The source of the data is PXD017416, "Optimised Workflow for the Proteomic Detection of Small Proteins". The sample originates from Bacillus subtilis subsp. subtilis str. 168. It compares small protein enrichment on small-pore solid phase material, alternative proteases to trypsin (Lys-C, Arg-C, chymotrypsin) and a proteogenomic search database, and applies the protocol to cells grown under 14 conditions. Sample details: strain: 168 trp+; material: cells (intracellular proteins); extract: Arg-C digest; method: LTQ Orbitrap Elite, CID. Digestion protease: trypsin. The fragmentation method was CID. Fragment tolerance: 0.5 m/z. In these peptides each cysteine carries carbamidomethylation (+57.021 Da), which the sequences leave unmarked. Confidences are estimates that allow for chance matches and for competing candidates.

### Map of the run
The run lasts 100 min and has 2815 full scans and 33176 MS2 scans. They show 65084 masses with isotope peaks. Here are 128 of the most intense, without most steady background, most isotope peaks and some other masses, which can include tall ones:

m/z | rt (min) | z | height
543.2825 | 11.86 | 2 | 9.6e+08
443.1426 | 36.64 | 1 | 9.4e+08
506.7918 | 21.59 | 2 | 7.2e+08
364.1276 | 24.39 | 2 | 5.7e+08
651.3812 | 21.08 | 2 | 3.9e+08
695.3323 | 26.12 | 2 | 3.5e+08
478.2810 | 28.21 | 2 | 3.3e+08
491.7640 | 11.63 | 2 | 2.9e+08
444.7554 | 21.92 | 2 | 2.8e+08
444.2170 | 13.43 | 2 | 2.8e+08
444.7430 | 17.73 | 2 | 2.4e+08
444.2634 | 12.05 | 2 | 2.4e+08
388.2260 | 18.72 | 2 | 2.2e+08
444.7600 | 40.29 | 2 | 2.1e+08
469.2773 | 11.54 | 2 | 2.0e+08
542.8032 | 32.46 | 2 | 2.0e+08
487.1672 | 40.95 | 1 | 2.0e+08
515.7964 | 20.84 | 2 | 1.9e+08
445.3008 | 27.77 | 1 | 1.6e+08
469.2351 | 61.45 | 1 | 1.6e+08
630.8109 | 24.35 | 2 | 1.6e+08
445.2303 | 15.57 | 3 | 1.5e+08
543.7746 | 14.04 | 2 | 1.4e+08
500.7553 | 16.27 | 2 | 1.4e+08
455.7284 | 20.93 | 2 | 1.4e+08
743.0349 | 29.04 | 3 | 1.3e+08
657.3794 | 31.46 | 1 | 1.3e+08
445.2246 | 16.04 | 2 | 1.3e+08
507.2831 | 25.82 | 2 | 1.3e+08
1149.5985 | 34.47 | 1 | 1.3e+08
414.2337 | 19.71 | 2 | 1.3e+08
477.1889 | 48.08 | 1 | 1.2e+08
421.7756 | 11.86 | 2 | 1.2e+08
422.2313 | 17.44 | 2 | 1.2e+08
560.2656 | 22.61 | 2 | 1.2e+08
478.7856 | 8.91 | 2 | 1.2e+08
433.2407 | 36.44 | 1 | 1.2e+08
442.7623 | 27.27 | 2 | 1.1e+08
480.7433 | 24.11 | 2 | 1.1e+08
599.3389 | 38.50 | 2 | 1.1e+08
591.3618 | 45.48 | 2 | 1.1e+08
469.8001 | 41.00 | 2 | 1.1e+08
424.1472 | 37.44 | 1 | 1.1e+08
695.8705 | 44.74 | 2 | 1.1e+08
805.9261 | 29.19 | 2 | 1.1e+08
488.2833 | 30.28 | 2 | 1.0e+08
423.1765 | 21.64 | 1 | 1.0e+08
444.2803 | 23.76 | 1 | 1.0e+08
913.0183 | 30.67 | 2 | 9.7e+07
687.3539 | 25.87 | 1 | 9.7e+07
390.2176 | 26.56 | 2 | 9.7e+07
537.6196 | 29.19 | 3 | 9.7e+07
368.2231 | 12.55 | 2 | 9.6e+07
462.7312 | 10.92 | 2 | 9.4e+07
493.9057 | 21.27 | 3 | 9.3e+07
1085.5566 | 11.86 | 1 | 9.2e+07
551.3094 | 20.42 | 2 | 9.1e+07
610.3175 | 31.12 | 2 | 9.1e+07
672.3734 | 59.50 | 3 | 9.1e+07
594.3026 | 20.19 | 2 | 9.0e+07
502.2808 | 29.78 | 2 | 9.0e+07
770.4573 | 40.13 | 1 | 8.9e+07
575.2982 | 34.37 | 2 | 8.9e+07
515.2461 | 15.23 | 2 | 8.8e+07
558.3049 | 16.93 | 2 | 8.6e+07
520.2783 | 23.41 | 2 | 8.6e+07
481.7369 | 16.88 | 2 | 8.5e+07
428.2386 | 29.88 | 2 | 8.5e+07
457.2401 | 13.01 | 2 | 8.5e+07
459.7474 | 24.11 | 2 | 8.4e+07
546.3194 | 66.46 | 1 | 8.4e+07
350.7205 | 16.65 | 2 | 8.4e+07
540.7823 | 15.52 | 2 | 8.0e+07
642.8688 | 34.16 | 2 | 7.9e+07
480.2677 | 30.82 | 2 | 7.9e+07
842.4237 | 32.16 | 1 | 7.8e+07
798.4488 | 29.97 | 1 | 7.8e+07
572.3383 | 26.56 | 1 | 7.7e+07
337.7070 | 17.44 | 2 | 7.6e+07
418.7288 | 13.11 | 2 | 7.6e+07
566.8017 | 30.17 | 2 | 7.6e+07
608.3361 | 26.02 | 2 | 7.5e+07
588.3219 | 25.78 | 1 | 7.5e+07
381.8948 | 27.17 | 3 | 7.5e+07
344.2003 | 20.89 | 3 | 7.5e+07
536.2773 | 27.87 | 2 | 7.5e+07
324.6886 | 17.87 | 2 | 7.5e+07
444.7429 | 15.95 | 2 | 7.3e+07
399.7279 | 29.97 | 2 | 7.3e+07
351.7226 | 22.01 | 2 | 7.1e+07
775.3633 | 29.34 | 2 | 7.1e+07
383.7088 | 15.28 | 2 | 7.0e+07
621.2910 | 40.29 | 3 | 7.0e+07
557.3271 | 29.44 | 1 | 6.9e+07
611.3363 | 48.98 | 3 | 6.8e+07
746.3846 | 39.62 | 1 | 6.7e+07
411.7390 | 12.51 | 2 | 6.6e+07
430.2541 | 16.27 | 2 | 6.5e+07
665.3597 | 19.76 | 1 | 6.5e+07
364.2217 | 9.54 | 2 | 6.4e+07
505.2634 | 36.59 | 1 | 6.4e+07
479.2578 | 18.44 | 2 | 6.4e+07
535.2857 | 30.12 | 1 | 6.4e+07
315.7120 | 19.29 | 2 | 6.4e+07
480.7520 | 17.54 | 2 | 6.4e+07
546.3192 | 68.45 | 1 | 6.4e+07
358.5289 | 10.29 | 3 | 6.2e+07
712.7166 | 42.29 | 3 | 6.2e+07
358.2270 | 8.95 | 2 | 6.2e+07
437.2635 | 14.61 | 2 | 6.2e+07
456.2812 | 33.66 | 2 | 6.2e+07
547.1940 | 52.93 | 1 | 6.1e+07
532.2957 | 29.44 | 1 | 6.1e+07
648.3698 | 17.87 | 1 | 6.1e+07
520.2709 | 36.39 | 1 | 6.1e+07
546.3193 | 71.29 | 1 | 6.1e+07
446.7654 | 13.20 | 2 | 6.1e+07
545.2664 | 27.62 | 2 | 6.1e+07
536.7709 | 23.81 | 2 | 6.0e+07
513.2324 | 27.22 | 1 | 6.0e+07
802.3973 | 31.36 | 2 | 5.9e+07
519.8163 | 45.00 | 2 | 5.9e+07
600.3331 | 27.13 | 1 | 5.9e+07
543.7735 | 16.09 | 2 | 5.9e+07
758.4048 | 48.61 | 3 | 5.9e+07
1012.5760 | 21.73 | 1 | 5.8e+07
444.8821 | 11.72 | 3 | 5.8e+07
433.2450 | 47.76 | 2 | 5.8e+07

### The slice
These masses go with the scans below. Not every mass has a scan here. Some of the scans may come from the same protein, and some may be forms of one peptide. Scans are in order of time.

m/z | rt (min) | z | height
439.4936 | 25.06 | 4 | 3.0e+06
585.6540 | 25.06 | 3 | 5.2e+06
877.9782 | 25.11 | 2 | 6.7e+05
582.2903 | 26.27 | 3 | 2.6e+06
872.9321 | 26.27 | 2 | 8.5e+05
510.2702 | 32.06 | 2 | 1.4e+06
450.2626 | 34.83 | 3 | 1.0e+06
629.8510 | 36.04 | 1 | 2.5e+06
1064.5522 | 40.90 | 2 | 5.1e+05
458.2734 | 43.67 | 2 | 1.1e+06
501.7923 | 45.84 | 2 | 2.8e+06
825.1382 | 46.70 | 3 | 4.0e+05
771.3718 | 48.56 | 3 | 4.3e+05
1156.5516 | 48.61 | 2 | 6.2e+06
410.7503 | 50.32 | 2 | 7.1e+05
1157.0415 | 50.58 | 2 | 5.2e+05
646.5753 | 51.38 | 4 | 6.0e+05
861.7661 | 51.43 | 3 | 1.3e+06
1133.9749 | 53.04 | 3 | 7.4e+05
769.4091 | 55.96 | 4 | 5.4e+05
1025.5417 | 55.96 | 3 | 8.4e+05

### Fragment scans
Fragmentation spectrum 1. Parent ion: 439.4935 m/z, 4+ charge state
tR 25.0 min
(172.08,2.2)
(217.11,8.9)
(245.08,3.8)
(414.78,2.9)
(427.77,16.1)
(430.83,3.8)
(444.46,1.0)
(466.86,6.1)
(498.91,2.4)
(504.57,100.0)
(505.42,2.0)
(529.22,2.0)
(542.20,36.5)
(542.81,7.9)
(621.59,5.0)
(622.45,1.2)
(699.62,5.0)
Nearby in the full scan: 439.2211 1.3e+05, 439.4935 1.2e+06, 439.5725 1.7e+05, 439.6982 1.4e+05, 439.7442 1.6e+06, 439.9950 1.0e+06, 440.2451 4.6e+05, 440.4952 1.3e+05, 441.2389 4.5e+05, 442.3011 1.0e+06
Possible identities:
  MIIGVPKEIKNNENR: strong, 90%
Protein: Alanine dehydrogenase (ald, Q08352)
Matched peaks: 217.11 = a2, 245.08 = b2, 414.78 = y10+++, 466.86 = y12+++, 504.57 = y13+++, 542.20 = y14+++, 621.59 = y10++, 699.62 = y12++

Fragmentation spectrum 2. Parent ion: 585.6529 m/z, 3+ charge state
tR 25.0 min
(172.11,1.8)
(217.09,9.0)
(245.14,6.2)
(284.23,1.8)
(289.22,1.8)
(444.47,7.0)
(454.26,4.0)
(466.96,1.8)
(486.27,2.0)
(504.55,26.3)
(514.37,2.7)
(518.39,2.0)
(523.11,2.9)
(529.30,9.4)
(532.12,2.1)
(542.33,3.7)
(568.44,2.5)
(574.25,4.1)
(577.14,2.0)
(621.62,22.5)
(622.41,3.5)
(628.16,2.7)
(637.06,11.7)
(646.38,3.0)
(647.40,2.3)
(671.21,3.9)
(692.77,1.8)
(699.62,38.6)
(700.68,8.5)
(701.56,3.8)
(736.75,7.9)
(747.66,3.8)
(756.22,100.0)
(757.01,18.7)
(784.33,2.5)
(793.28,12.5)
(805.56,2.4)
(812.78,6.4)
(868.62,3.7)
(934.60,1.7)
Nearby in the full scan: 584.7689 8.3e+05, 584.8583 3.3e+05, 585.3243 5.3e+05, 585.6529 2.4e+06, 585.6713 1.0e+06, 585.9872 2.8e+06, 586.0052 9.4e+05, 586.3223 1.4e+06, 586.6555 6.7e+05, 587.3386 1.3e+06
The same neutral mass as scan 1, in a different charge state and at about the same time. Shared peaks include scan 1's b2, y10++, y12++ and y13+++.
Possible identities:
  MIIGVPKEIKNNENR: very strong, 99%
Protein: Alanine dehydrogenase (ald, Q08352)
Matched peaks: 217.09 = a2, 245.14 = b2, 289.22 = y2, 444.47 = y7++, 504.55 = y13+++, 532.12 = y4, 621.62 = y10++, 646.38 = y5, 671.21 = y11++, 699.62 = y12++, 756.22 = y13++, 812.78 = y14++, 868.62 = b8

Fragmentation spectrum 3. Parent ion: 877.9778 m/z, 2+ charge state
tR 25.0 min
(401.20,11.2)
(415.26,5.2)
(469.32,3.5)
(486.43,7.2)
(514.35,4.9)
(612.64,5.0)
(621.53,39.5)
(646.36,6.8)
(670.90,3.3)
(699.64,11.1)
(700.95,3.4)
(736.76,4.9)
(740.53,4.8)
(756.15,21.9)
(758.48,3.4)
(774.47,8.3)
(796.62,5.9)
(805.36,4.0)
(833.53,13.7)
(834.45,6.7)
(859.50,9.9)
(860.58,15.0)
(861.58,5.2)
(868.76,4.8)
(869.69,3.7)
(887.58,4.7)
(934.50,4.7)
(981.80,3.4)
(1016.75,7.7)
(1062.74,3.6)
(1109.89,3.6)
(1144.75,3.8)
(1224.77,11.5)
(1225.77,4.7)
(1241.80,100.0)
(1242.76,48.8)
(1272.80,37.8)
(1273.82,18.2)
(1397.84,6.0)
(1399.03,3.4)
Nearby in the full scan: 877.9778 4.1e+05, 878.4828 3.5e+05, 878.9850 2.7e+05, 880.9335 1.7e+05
Same neutral mass as scan 2, in a different charge state and at about the same time. Shared peaks include that scan's y5, y10++, y11++, y12++ and y13++.
Possible identities:
  MIIGVPKEIKNNENR: very strong, 99%
Protein: Alanine dehydrogenase (ald, Q08352)
Matched peaks: 401.20 = y3-NH3, 415.26 = b4, 486.43 = a5, 621.53 = y10++, 646.36 = y5, 670.90 = y11++, 699.64 = y12++, 756.15 = y13++, 774.47 = y6, 887.58 = y7, 981.80 = b9, 1109.89 = b10, 1144.75 = y9, 1224.77 = y10-NH3, 1225.77 = y10-NH3 M+1, 1241.80 = y10, 1242.76 = y10 M+1, 1397.84 = y12, 1399.03 = y12 M+1

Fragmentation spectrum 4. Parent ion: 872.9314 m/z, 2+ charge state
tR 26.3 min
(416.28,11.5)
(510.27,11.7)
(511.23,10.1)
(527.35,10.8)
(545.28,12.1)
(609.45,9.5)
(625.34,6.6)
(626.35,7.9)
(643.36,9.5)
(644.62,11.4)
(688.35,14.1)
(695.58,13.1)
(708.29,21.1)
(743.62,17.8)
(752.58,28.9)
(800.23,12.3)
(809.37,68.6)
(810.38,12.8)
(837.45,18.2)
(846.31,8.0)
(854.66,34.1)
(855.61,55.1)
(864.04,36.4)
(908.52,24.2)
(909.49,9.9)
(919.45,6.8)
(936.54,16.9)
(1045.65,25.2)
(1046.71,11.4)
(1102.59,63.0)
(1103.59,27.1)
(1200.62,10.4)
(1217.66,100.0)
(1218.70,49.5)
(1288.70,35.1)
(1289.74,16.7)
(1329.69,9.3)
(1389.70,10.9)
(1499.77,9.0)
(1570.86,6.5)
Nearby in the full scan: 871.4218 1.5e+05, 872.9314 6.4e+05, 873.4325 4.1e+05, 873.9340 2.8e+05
Possible identities:
  AGLNTAN[Deamidated]GHVTYEAVAR: very strong, 99%
Protein: Alanine dehydrogenase (ald, Q08352)
Matched peaks: 416.28 = y4, 510.27 = b6-H2O, 527.35 = y5-H2O, 545.28 = y5, 609.45 = y11++, 625.34 = b7-H2O, 626.35 = b7-NH3, 643.36 = b7, 695.58 = y13++, 708.29 = y6, 743.62 = y14-H2O++, 752.58 = y14++, 809.37 = y7, 810.38 = y7 M+1, 837.45 = b9, 864.04 = parent-H2O++, 908.52 = y8, 909.49 = y8 M+1, 919.45 = b10-NH3, 936.54 = b10, 1045.65 = y9, 1046.71 = y9 M+1, 1102.59 = y10, 1103.59 = y10 M+1, 1200.62 = b12, 1217.66 = y11, 1218.70 = y11 M+1, 1288.70 = y12, 1289.74 = y12 M+1, 1329.69 = b13, 1389.70 = y13, 1499.77 = b15, 1570.86 = b16

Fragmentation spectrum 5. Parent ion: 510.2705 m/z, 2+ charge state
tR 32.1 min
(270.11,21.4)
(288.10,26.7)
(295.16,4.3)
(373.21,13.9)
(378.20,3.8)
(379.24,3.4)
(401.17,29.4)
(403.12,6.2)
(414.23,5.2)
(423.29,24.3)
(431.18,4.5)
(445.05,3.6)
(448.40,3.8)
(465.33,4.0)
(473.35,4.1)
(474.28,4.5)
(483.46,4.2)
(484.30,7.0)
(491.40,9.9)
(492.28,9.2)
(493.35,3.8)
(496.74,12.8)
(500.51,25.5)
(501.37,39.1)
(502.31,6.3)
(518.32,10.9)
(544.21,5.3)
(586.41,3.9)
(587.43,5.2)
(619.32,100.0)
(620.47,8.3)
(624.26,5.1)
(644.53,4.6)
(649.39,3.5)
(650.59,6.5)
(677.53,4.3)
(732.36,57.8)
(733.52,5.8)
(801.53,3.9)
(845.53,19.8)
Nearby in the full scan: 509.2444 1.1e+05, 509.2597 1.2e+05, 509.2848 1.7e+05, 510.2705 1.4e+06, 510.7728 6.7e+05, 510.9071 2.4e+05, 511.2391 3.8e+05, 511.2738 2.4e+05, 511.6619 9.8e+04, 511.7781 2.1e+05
Possible identities:
  SSLITDDLR: very strong, 99%
Protein: Chemotaxis protein CheV (cheV, P37599)
Matched peaks: 270.11 = b3-H2O, 288.10 = b3 or y2, 373.21 = a4, 401.17 = b4, 403.12 = y3, 423.29 = y7++, 474.28 = a5, 484.30 = b5-H2O, 501.37 = parent-H2O++, 518.32 = y4, 619.32 = y5, 620.47 = y5 M+1, 732.36 = y6, 733.52 = y6 M+1, 845.53 = y7

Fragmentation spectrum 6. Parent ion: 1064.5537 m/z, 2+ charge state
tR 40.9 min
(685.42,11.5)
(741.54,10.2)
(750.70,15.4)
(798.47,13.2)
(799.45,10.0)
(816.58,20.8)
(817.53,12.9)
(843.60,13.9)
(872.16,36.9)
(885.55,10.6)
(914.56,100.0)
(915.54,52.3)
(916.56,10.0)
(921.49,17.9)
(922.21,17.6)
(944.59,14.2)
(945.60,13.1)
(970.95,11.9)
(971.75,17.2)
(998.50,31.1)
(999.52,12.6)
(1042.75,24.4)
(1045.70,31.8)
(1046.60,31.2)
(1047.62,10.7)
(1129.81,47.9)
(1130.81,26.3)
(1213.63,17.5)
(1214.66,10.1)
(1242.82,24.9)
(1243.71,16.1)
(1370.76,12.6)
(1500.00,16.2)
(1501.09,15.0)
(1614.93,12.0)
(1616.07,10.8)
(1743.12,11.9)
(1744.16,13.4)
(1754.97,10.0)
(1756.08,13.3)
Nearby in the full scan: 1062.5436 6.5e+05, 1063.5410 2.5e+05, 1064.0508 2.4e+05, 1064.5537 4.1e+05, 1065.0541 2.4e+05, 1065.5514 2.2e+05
Possible identities:
  GEVVGADEQISKPEISDLIK as its M+1 isotope: very strong, 99%
Protein: Chemotaxis protein CheV (cheV, P37599)
Matched peaks: 750.70 = y13++, 843.60 = y15++, 872.16 = y16++, 885.55 = b9, 914.56 = y8, 915.54 = y8 M+1, 921.49 = y17++, 998.50 = b10, 999.52 = b10 M+1, 1042.75 = y9, 1129.81 = y10, 1130.81 = y10 M+1, 1213.63 = b12, 1214.66 = b12 M+1, 1242.82 = y11, 1243.71 = y11 M+1, 1370.76 = y12, 1500.00 = y13, 1501.09 = y13 M+1, 1614.93 = y14, 1616.07 = y14 M+1, 1743.12 = y16, 1744.16 = y16 M+1, 1754.97 = b17, 1756.08 = b17 M+1

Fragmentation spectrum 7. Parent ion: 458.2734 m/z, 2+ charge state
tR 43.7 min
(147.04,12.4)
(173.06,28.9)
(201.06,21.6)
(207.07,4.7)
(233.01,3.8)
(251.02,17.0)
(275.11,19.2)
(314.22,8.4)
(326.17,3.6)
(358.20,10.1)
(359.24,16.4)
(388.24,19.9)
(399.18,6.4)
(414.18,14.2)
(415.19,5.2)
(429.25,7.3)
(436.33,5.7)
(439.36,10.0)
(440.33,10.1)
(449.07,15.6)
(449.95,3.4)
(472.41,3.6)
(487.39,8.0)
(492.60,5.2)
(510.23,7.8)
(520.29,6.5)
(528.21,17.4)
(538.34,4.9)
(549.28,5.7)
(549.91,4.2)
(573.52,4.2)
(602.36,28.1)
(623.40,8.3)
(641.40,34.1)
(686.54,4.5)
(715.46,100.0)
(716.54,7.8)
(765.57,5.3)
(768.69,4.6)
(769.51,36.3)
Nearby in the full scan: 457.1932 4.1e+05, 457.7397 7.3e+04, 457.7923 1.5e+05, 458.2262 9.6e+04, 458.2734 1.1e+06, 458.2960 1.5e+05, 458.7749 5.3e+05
Possible identities:
  SILDVIKQ: strong, 90%
Protein: Quinolinate synthase (nadA, Q9KWZ1)
Matched peaks: 147.04 = y1, 173.06 = a2, 201.06 = b2, 275.11 = y2, 314.22 = b3, 358.20 = y6++, 388.24 = y3, 429.25 = b4, 487.39 = y4, 510.23 = b5-H2O, 528.21 = b5, 602.36 = y5, 623.40 = b6-H2O, 641.40 = b6, 715.46 = y6, 716.54 = y6 M+1, 769.51 = b7

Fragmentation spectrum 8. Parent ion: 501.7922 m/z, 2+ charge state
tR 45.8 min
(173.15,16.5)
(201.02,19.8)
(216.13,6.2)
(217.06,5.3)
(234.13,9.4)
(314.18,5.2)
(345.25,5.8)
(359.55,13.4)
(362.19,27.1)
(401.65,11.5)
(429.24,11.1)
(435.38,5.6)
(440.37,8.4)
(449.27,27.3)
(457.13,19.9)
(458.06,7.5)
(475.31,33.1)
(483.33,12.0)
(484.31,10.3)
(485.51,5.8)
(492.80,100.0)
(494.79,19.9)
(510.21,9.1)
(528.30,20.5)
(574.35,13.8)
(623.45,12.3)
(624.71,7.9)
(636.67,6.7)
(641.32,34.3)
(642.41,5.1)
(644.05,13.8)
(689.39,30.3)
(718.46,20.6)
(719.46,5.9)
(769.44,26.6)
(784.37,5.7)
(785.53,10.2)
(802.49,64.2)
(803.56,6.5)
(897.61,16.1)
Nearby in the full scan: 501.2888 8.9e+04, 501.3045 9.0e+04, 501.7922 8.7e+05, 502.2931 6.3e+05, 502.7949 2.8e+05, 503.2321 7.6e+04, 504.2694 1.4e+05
Against scan 7, the neutral mass is about 87.04 Da heavier. Shared peaks include scan 7's b2, b3, b4, b5, b6 and b7. Shifted by that mass: scan 7's y1 to 234.13 (y2 here), y2 to 362.19 (y3 here), y3 to 475.31 (y4 here), y4 to 574.35 (y5 here), y5 to 689.39 (y6 here).
Possible identities:
  SILDVIKQS: very strong, 99%
Protein: Quinolinate synthase (nadA, Q9KWZ1)
Matched peaks: 173.15 = a2, 201.02 = b2, 216.13 = y2-H2O, 234.13 = y2, 314.18 = b3, 362.19 = y3, 401.65 = y7++, 429.24 = b4, 449.27 = b8++ or y8-H2O++, 475.31 = y4, 492.80 = parent-H2O++, 510.21 = b5-H2O, 528.30 = b5, 574.35 = y5, 623.45 = b6-H2O, 641.32 = b6, 642.41 = b6 M+1, 689.39 = y6, 769.44 = b7, 784.37 = y7-H2O, 785.53 = y7-NH3, 802.49 = y7, 803.56 = y7 M+1, 897.61 = b8

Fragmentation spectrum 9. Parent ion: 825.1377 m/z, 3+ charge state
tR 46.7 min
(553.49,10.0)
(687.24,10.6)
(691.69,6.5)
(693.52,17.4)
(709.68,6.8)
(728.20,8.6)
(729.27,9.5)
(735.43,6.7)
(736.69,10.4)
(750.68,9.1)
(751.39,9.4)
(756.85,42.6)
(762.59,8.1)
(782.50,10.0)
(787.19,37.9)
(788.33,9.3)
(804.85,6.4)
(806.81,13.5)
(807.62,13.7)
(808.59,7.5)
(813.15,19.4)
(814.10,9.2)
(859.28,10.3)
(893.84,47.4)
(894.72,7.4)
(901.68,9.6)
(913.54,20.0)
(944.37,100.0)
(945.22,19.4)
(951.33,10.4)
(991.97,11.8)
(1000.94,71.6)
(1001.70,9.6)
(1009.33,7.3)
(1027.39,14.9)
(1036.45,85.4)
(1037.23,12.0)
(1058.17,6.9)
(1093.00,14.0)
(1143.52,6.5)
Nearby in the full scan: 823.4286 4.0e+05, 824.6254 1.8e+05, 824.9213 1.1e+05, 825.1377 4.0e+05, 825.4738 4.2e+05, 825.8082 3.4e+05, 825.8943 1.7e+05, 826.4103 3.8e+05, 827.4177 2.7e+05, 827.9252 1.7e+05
Possible identities:
  TSTIALTNVTVPYALQIANKGAVK: strong, 90%
Protein: Alanine dehydrogenase (ald, Q08352)
Matched peaks: 687.24 = y13++ or y7, 736.69 = y14++, 762.59 = y22+++, 782.50 = y8-H2O, 787.19 = y15++, 893.84 = y17++ or b17++, 901.68 = b9, 944.37 = y18++, 1000.94 = y19++, 1036.45 = y20++, 1093.00 = y21++, 1143.52 = y22++

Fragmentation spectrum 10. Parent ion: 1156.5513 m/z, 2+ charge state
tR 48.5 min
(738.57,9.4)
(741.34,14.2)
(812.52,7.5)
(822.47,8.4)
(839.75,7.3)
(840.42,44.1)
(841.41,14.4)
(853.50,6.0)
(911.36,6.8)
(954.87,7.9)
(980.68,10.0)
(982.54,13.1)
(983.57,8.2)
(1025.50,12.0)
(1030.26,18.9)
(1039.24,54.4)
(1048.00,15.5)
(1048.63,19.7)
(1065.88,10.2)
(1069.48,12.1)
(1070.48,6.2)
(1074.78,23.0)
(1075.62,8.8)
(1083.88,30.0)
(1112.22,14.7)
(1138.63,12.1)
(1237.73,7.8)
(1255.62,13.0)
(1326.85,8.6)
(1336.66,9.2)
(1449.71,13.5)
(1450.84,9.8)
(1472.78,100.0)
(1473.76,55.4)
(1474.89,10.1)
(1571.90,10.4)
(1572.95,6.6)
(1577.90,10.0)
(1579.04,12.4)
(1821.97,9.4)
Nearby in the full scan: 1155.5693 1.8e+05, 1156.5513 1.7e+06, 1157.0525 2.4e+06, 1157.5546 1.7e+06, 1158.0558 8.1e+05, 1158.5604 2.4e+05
Possible identities:
  DLGYEYVPAEKALQDESSVAGA: strong, 90%
Protein: Alanine dehydrogenase (ald, Q08352)
Matched peaks: 741.34 = b6, 812.52 = a7, 822.47 = b7-H2O, 840.42 = b7, 841.41 = b7 M+1, 911.36 = b16++, 954.87 = b17++, 1039.24 = b19-H2O++, 1048.00 = b19++, 1083.88 = b20++, 1112.22 = b21++, 1237.73 = a11, 1336.66 = b12, 1449.71 = b13, 1450.84 = b13 M+1, 1472.78 = y15, 1473.76 = y15 M+1, 1571.90 = y16, 1572.95 = y16 M+1, 1577.90 = b14, 1821.97 = b16

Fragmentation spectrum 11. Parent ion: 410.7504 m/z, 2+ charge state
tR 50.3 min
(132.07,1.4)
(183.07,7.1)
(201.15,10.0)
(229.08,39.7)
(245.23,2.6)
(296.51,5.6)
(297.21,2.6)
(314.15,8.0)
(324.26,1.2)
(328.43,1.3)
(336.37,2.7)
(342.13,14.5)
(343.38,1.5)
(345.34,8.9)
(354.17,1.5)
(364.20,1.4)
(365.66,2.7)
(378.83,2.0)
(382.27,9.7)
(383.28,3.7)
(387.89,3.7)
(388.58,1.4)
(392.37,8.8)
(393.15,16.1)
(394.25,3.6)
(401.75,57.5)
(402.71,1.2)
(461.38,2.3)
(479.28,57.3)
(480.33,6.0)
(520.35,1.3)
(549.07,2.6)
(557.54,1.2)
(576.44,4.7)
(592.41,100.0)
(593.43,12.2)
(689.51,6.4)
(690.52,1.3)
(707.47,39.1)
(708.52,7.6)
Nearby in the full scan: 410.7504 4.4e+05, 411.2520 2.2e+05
Possible identities:
  IDLPHLL: very strong, 99%
Protein: Quinolinate synthase (nadA, Q9KWZ1)
Matched peaks: 201.15 = a2, 229.08 = b2, 245.23 = y2, 314.15 = a3, 342.13 = b3, 345.34 = b6++ or y6-H2O++, 382.27 = y3, 401.75 = parent-H2O++, 461.38 = y4-H2O, 479.28 = y4, 480.33 = y4 M+1, 576.44 = b5, 592.41 = y5, 593.43 = y5 M+1, 707.47 = y6, 708.52 = y6 M+1

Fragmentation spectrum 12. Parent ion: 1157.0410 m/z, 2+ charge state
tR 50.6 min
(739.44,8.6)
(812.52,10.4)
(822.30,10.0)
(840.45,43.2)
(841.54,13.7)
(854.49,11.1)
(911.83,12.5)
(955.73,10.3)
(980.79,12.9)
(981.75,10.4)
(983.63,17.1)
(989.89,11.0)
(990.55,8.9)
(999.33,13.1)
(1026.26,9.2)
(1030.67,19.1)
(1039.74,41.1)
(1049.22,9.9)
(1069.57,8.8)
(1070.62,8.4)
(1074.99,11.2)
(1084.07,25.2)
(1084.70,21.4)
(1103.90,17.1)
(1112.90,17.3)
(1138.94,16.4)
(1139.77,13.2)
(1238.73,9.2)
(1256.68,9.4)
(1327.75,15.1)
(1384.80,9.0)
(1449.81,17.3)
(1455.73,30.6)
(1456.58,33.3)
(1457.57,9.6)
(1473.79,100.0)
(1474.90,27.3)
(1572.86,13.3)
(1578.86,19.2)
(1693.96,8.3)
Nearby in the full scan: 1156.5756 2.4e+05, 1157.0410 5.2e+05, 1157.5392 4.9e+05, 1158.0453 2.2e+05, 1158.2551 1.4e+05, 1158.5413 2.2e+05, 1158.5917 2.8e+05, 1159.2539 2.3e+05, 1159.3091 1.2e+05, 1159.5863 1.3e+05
Compared with scan 10, this peptide measures about 0.98 Da heavier. Shared peaks include that scan's b7, b13 and b20++.
Possible identities:
  DLGYEYVPAEKALQ[Deamidated]DESSVAGA: strong, 90%
Protein: Alanine dehydrogenase (ald, Q08352)
Matched peaks: 812.52 = a7, 840.45 = b7, 841.54 = b7 M+1, 955.73 = b17++, 990.55 = b9-H2O, 1039.74 = b19-H2O++, 1084.07 = b20++, 1449.81 = b13, 1455.73 = y15-H2O, 1456.58 = y15-H2O M+1, 1473.79 = y15, 1474.90 = y15 M+1, 1572.86 = y16, 1578.86 = b14, 1693.96 = b15

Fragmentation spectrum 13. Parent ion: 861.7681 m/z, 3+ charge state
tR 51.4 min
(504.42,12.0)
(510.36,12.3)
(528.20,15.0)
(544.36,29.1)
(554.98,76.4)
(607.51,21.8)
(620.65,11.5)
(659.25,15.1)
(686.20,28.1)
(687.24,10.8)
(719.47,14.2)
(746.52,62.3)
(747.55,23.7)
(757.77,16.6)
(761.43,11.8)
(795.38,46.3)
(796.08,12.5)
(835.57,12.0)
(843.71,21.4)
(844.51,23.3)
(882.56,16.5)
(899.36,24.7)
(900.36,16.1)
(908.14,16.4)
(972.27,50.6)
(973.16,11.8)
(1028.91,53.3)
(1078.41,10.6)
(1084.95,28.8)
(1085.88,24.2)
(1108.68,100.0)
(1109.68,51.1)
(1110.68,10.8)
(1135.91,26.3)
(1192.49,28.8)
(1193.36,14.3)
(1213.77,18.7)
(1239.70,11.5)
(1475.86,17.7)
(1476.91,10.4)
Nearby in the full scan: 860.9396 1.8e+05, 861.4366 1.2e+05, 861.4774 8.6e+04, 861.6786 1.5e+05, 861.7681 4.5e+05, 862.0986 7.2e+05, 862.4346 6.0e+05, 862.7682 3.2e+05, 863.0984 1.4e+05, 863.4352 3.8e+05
Possible identities:
  SILDVIKQSNDMMPESYKELSR: very strong, 99%
Protein: Quinolinate synthase (nadA, Q9KWZ1)
Matched peaks: 504.42 = y4, 510.36 = b5-H2O, 554.98 = y9++, 607.51 = b11++, 620.65 = y10++, 686.20 = y11++ or y17+++, 719.47 = y18+++, 757.77 = y19+++, 795.38 = y20+++ or y6, 882.56 = y7, 908.14 = y15++, 972.27 = y16++, 1028.91 = y17++, 1078.41 = y18++, 1108.68 = y9, 1109.68 = y9 M+1, 1135.91 = y19++, 1192.49 = y20++, 1213.77 = b11, 1239.70 = y10, 1475.86 = b13, 1476.91 = b13 M+1

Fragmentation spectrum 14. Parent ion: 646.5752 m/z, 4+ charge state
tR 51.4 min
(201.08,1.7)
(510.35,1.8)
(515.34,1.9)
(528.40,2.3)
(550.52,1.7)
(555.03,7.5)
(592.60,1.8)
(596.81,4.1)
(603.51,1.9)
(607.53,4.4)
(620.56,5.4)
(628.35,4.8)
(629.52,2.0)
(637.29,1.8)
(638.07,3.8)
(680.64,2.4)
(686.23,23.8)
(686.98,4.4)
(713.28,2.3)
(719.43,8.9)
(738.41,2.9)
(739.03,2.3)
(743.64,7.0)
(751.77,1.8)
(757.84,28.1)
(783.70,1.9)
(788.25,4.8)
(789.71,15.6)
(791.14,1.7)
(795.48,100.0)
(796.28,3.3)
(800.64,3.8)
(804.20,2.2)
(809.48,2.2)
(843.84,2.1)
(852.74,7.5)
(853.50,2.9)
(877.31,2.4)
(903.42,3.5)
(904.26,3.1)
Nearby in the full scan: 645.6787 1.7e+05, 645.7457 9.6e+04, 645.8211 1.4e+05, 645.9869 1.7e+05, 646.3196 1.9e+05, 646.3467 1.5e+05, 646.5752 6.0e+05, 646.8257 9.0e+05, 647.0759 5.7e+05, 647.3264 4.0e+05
The same neutral mass as scan 13, in a different charge state and at about the same time. Recurring here: scan 13's b11++, y9++, y18+++ and y19+++.
Possible identities:
  SILDVIKQSNDMMPESYKELSR: very strong, 99%
Protein: Quinolinate synthase (nadA, Q9KWZ1)
Matched peaks: 201.08 = b2, 528.40 = b5, 555.03 = y9++, 607.53 = b11++, 686.23 = y17+++ or y11++, 719.43 = y18+++, 738.41 = b13++, 743.64 = y12++, 757.84 = y19+++, 795.48 = y6, 800.64 = y13++, 843.84 = y14++

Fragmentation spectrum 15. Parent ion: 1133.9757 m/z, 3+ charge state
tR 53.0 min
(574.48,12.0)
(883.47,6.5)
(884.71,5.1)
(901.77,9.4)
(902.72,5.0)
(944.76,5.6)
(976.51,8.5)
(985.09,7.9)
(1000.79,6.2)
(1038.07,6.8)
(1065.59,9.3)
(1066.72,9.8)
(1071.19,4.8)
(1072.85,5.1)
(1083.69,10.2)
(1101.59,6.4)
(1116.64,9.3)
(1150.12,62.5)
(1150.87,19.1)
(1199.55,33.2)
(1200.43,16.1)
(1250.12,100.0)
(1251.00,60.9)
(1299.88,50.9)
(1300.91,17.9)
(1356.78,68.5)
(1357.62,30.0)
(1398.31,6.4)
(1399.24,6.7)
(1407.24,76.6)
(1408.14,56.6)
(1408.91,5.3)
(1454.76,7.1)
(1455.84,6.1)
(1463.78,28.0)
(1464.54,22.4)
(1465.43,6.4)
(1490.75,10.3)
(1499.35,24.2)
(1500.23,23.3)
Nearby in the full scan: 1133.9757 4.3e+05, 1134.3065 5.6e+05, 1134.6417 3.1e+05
Possible identities:
  TSTIALTNVTVPYALQ[Deamidated]IANKGAVKALADNTALR: very weak, 35%
  TSTIALTNVTVPYALQIAN[Deamidated]KGAVKALADNTALR: very weak, 30%
  TSTIALTNVTVPYALQIANKGAVKALADN[Deamidated]TALR: very weak, 10%
Localization is not certain.
Protein: Alanine dehydrogenase (ald, Q08352), if the peptide is right
Matched peaks, taking the likeliest candidate: 574.48 = y5, 883.47 = b9-H2O, 901.77 = b9, 902.72 = b9 M+1, 944.76 = y9, 976.51 = y28+++ or y19-NH3++, 1065.59 = y31-H2O+++, 1072.85 = y10, 1083.69 = b11-H2O, 1150.12 = y22++, 1199.55 = y23++, 1250.12 = y24++, 1299.88 = y13, 1300.91 = y13 M+1, 1398.31 = y27-H2O++, 1407.24 = y27++, 1463.78 = y28++, 1490.75 = y29-H2O++ or y29-NH3++, 1499.35 = y29++

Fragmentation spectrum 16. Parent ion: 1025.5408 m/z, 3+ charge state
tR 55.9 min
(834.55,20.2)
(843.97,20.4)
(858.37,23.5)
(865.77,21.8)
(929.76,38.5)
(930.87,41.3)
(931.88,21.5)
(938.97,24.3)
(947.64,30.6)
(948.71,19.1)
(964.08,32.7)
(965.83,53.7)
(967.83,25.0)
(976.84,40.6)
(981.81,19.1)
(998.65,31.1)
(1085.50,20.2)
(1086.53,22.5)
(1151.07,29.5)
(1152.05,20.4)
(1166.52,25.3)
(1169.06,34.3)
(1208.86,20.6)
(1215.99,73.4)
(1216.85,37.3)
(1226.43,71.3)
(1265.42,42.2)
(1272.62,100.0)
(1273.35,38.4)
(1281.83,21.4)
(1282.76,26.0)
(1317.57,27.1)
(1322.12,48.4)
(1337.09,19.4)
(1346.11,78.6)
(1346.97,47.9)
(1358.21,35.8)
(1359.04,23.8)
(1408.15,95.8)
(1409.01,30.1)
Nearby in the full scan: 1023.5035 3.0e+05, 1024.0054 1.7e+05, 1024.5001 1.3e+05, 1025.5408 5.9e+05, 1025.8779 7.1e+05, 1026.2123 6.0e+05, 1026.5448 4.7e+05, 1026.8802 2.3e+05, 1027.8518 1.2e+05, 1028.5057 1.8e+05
Possible identities:
  GEVVGADEQISKPEISDLIKKVDTYVIE: strong, 90%
Protein: Chemotaxis protein CheV (cheV, P37599)
Matched peaks: 938.97 = b26+++, 976.84 = b27+++, 998.65 = b10, 1085.50 = b11, 1169.06 = b22++, 1226.43 = b23++, 1281.83 = y22++, 1282.76 = a13, 1317.57 = y23++, 1346.11 = y24++, 1358.21 = b25++, 1408.15 = b26++

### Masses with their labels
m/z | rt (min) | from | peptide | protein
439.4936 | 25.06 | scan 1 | MIIGVPKEIKNNENR | ald
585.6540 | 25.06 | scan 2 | MIIGVPKEIKNNENR | ald
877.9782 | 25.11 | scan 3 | MIIGVPKEIKNNENR | ald
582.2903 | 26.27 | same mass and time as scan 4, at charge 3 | AGLNTAN[Deamidated]GHVTYEAVAR | ald
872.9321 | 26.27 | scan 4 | AGLNTAN[Deamidated]GHVTYEAVAR | ald
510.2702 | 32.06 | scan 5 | SSLITDDLR | cheV
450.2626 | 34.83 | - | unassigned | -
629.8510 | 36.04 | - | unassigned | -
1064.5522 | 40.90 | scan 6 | GEVVGADEQISKPEISDLIK as its M+1 isotope | cheV
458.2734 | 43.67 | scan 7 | SILDVIKQ | nadA
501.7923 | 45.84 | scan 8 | SILDVIKQS | nadA
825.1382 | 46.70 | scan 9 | TSTIALTNVTVPYALQIANKGAVK | ald
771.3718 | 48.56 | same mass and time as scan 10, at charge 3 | DLGYEYVPAEKALQDESSVAGA | ald
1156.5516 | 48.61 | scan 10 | DLGYEYVPAEKALQDESSVAGA | ald
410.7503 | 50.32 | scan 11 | IDLPHLL | nadA
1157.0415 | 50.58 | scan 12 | DLGYEYVPAEKALQ[Deamidated]DESSVAGA | ald
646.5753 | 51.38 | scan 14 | SILDVIKQSNDMMPESYKELSR | nadA
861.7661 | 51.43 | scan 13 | SILDVIKQSNDMMPESYKELSR | nadA
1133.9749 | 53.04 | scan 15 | TSTIALTNVTVPYALQ[Deamidated]IANKGAVKALADNTALR (only a guess) | ald, if the peptide is right
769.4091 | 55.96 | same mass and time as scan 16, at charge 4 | GEVVGADEQISKPEISDLIKKVDTYVIE | cheV
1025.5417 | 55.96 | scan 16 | GEVVGADEQISKPEISDLIKKVDTYVIE | cheV

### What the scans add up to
- Scans 1, 2, 3, 4, 9, 10 and 12: 4 peptides of Alanine dehydrogenase (ald, Q08352). These scans cover residues 1-15, 307-330 and 340-378 of its 378 residues. Scan 15 may belong here too.
- Scans 5, 6 and 16: 3 peptides of Chemotaxis protein CheV (cheV, P37599). These scans cover residues 265-273 and 276-303 of its 303 residues.
- Scans 7, 8, 11, 13 and 14: 4 peptides of Quinolinate synthase (nadA, Q9KWZ1). These scans cover residues 2-23 and 326-332 of its 368 residues.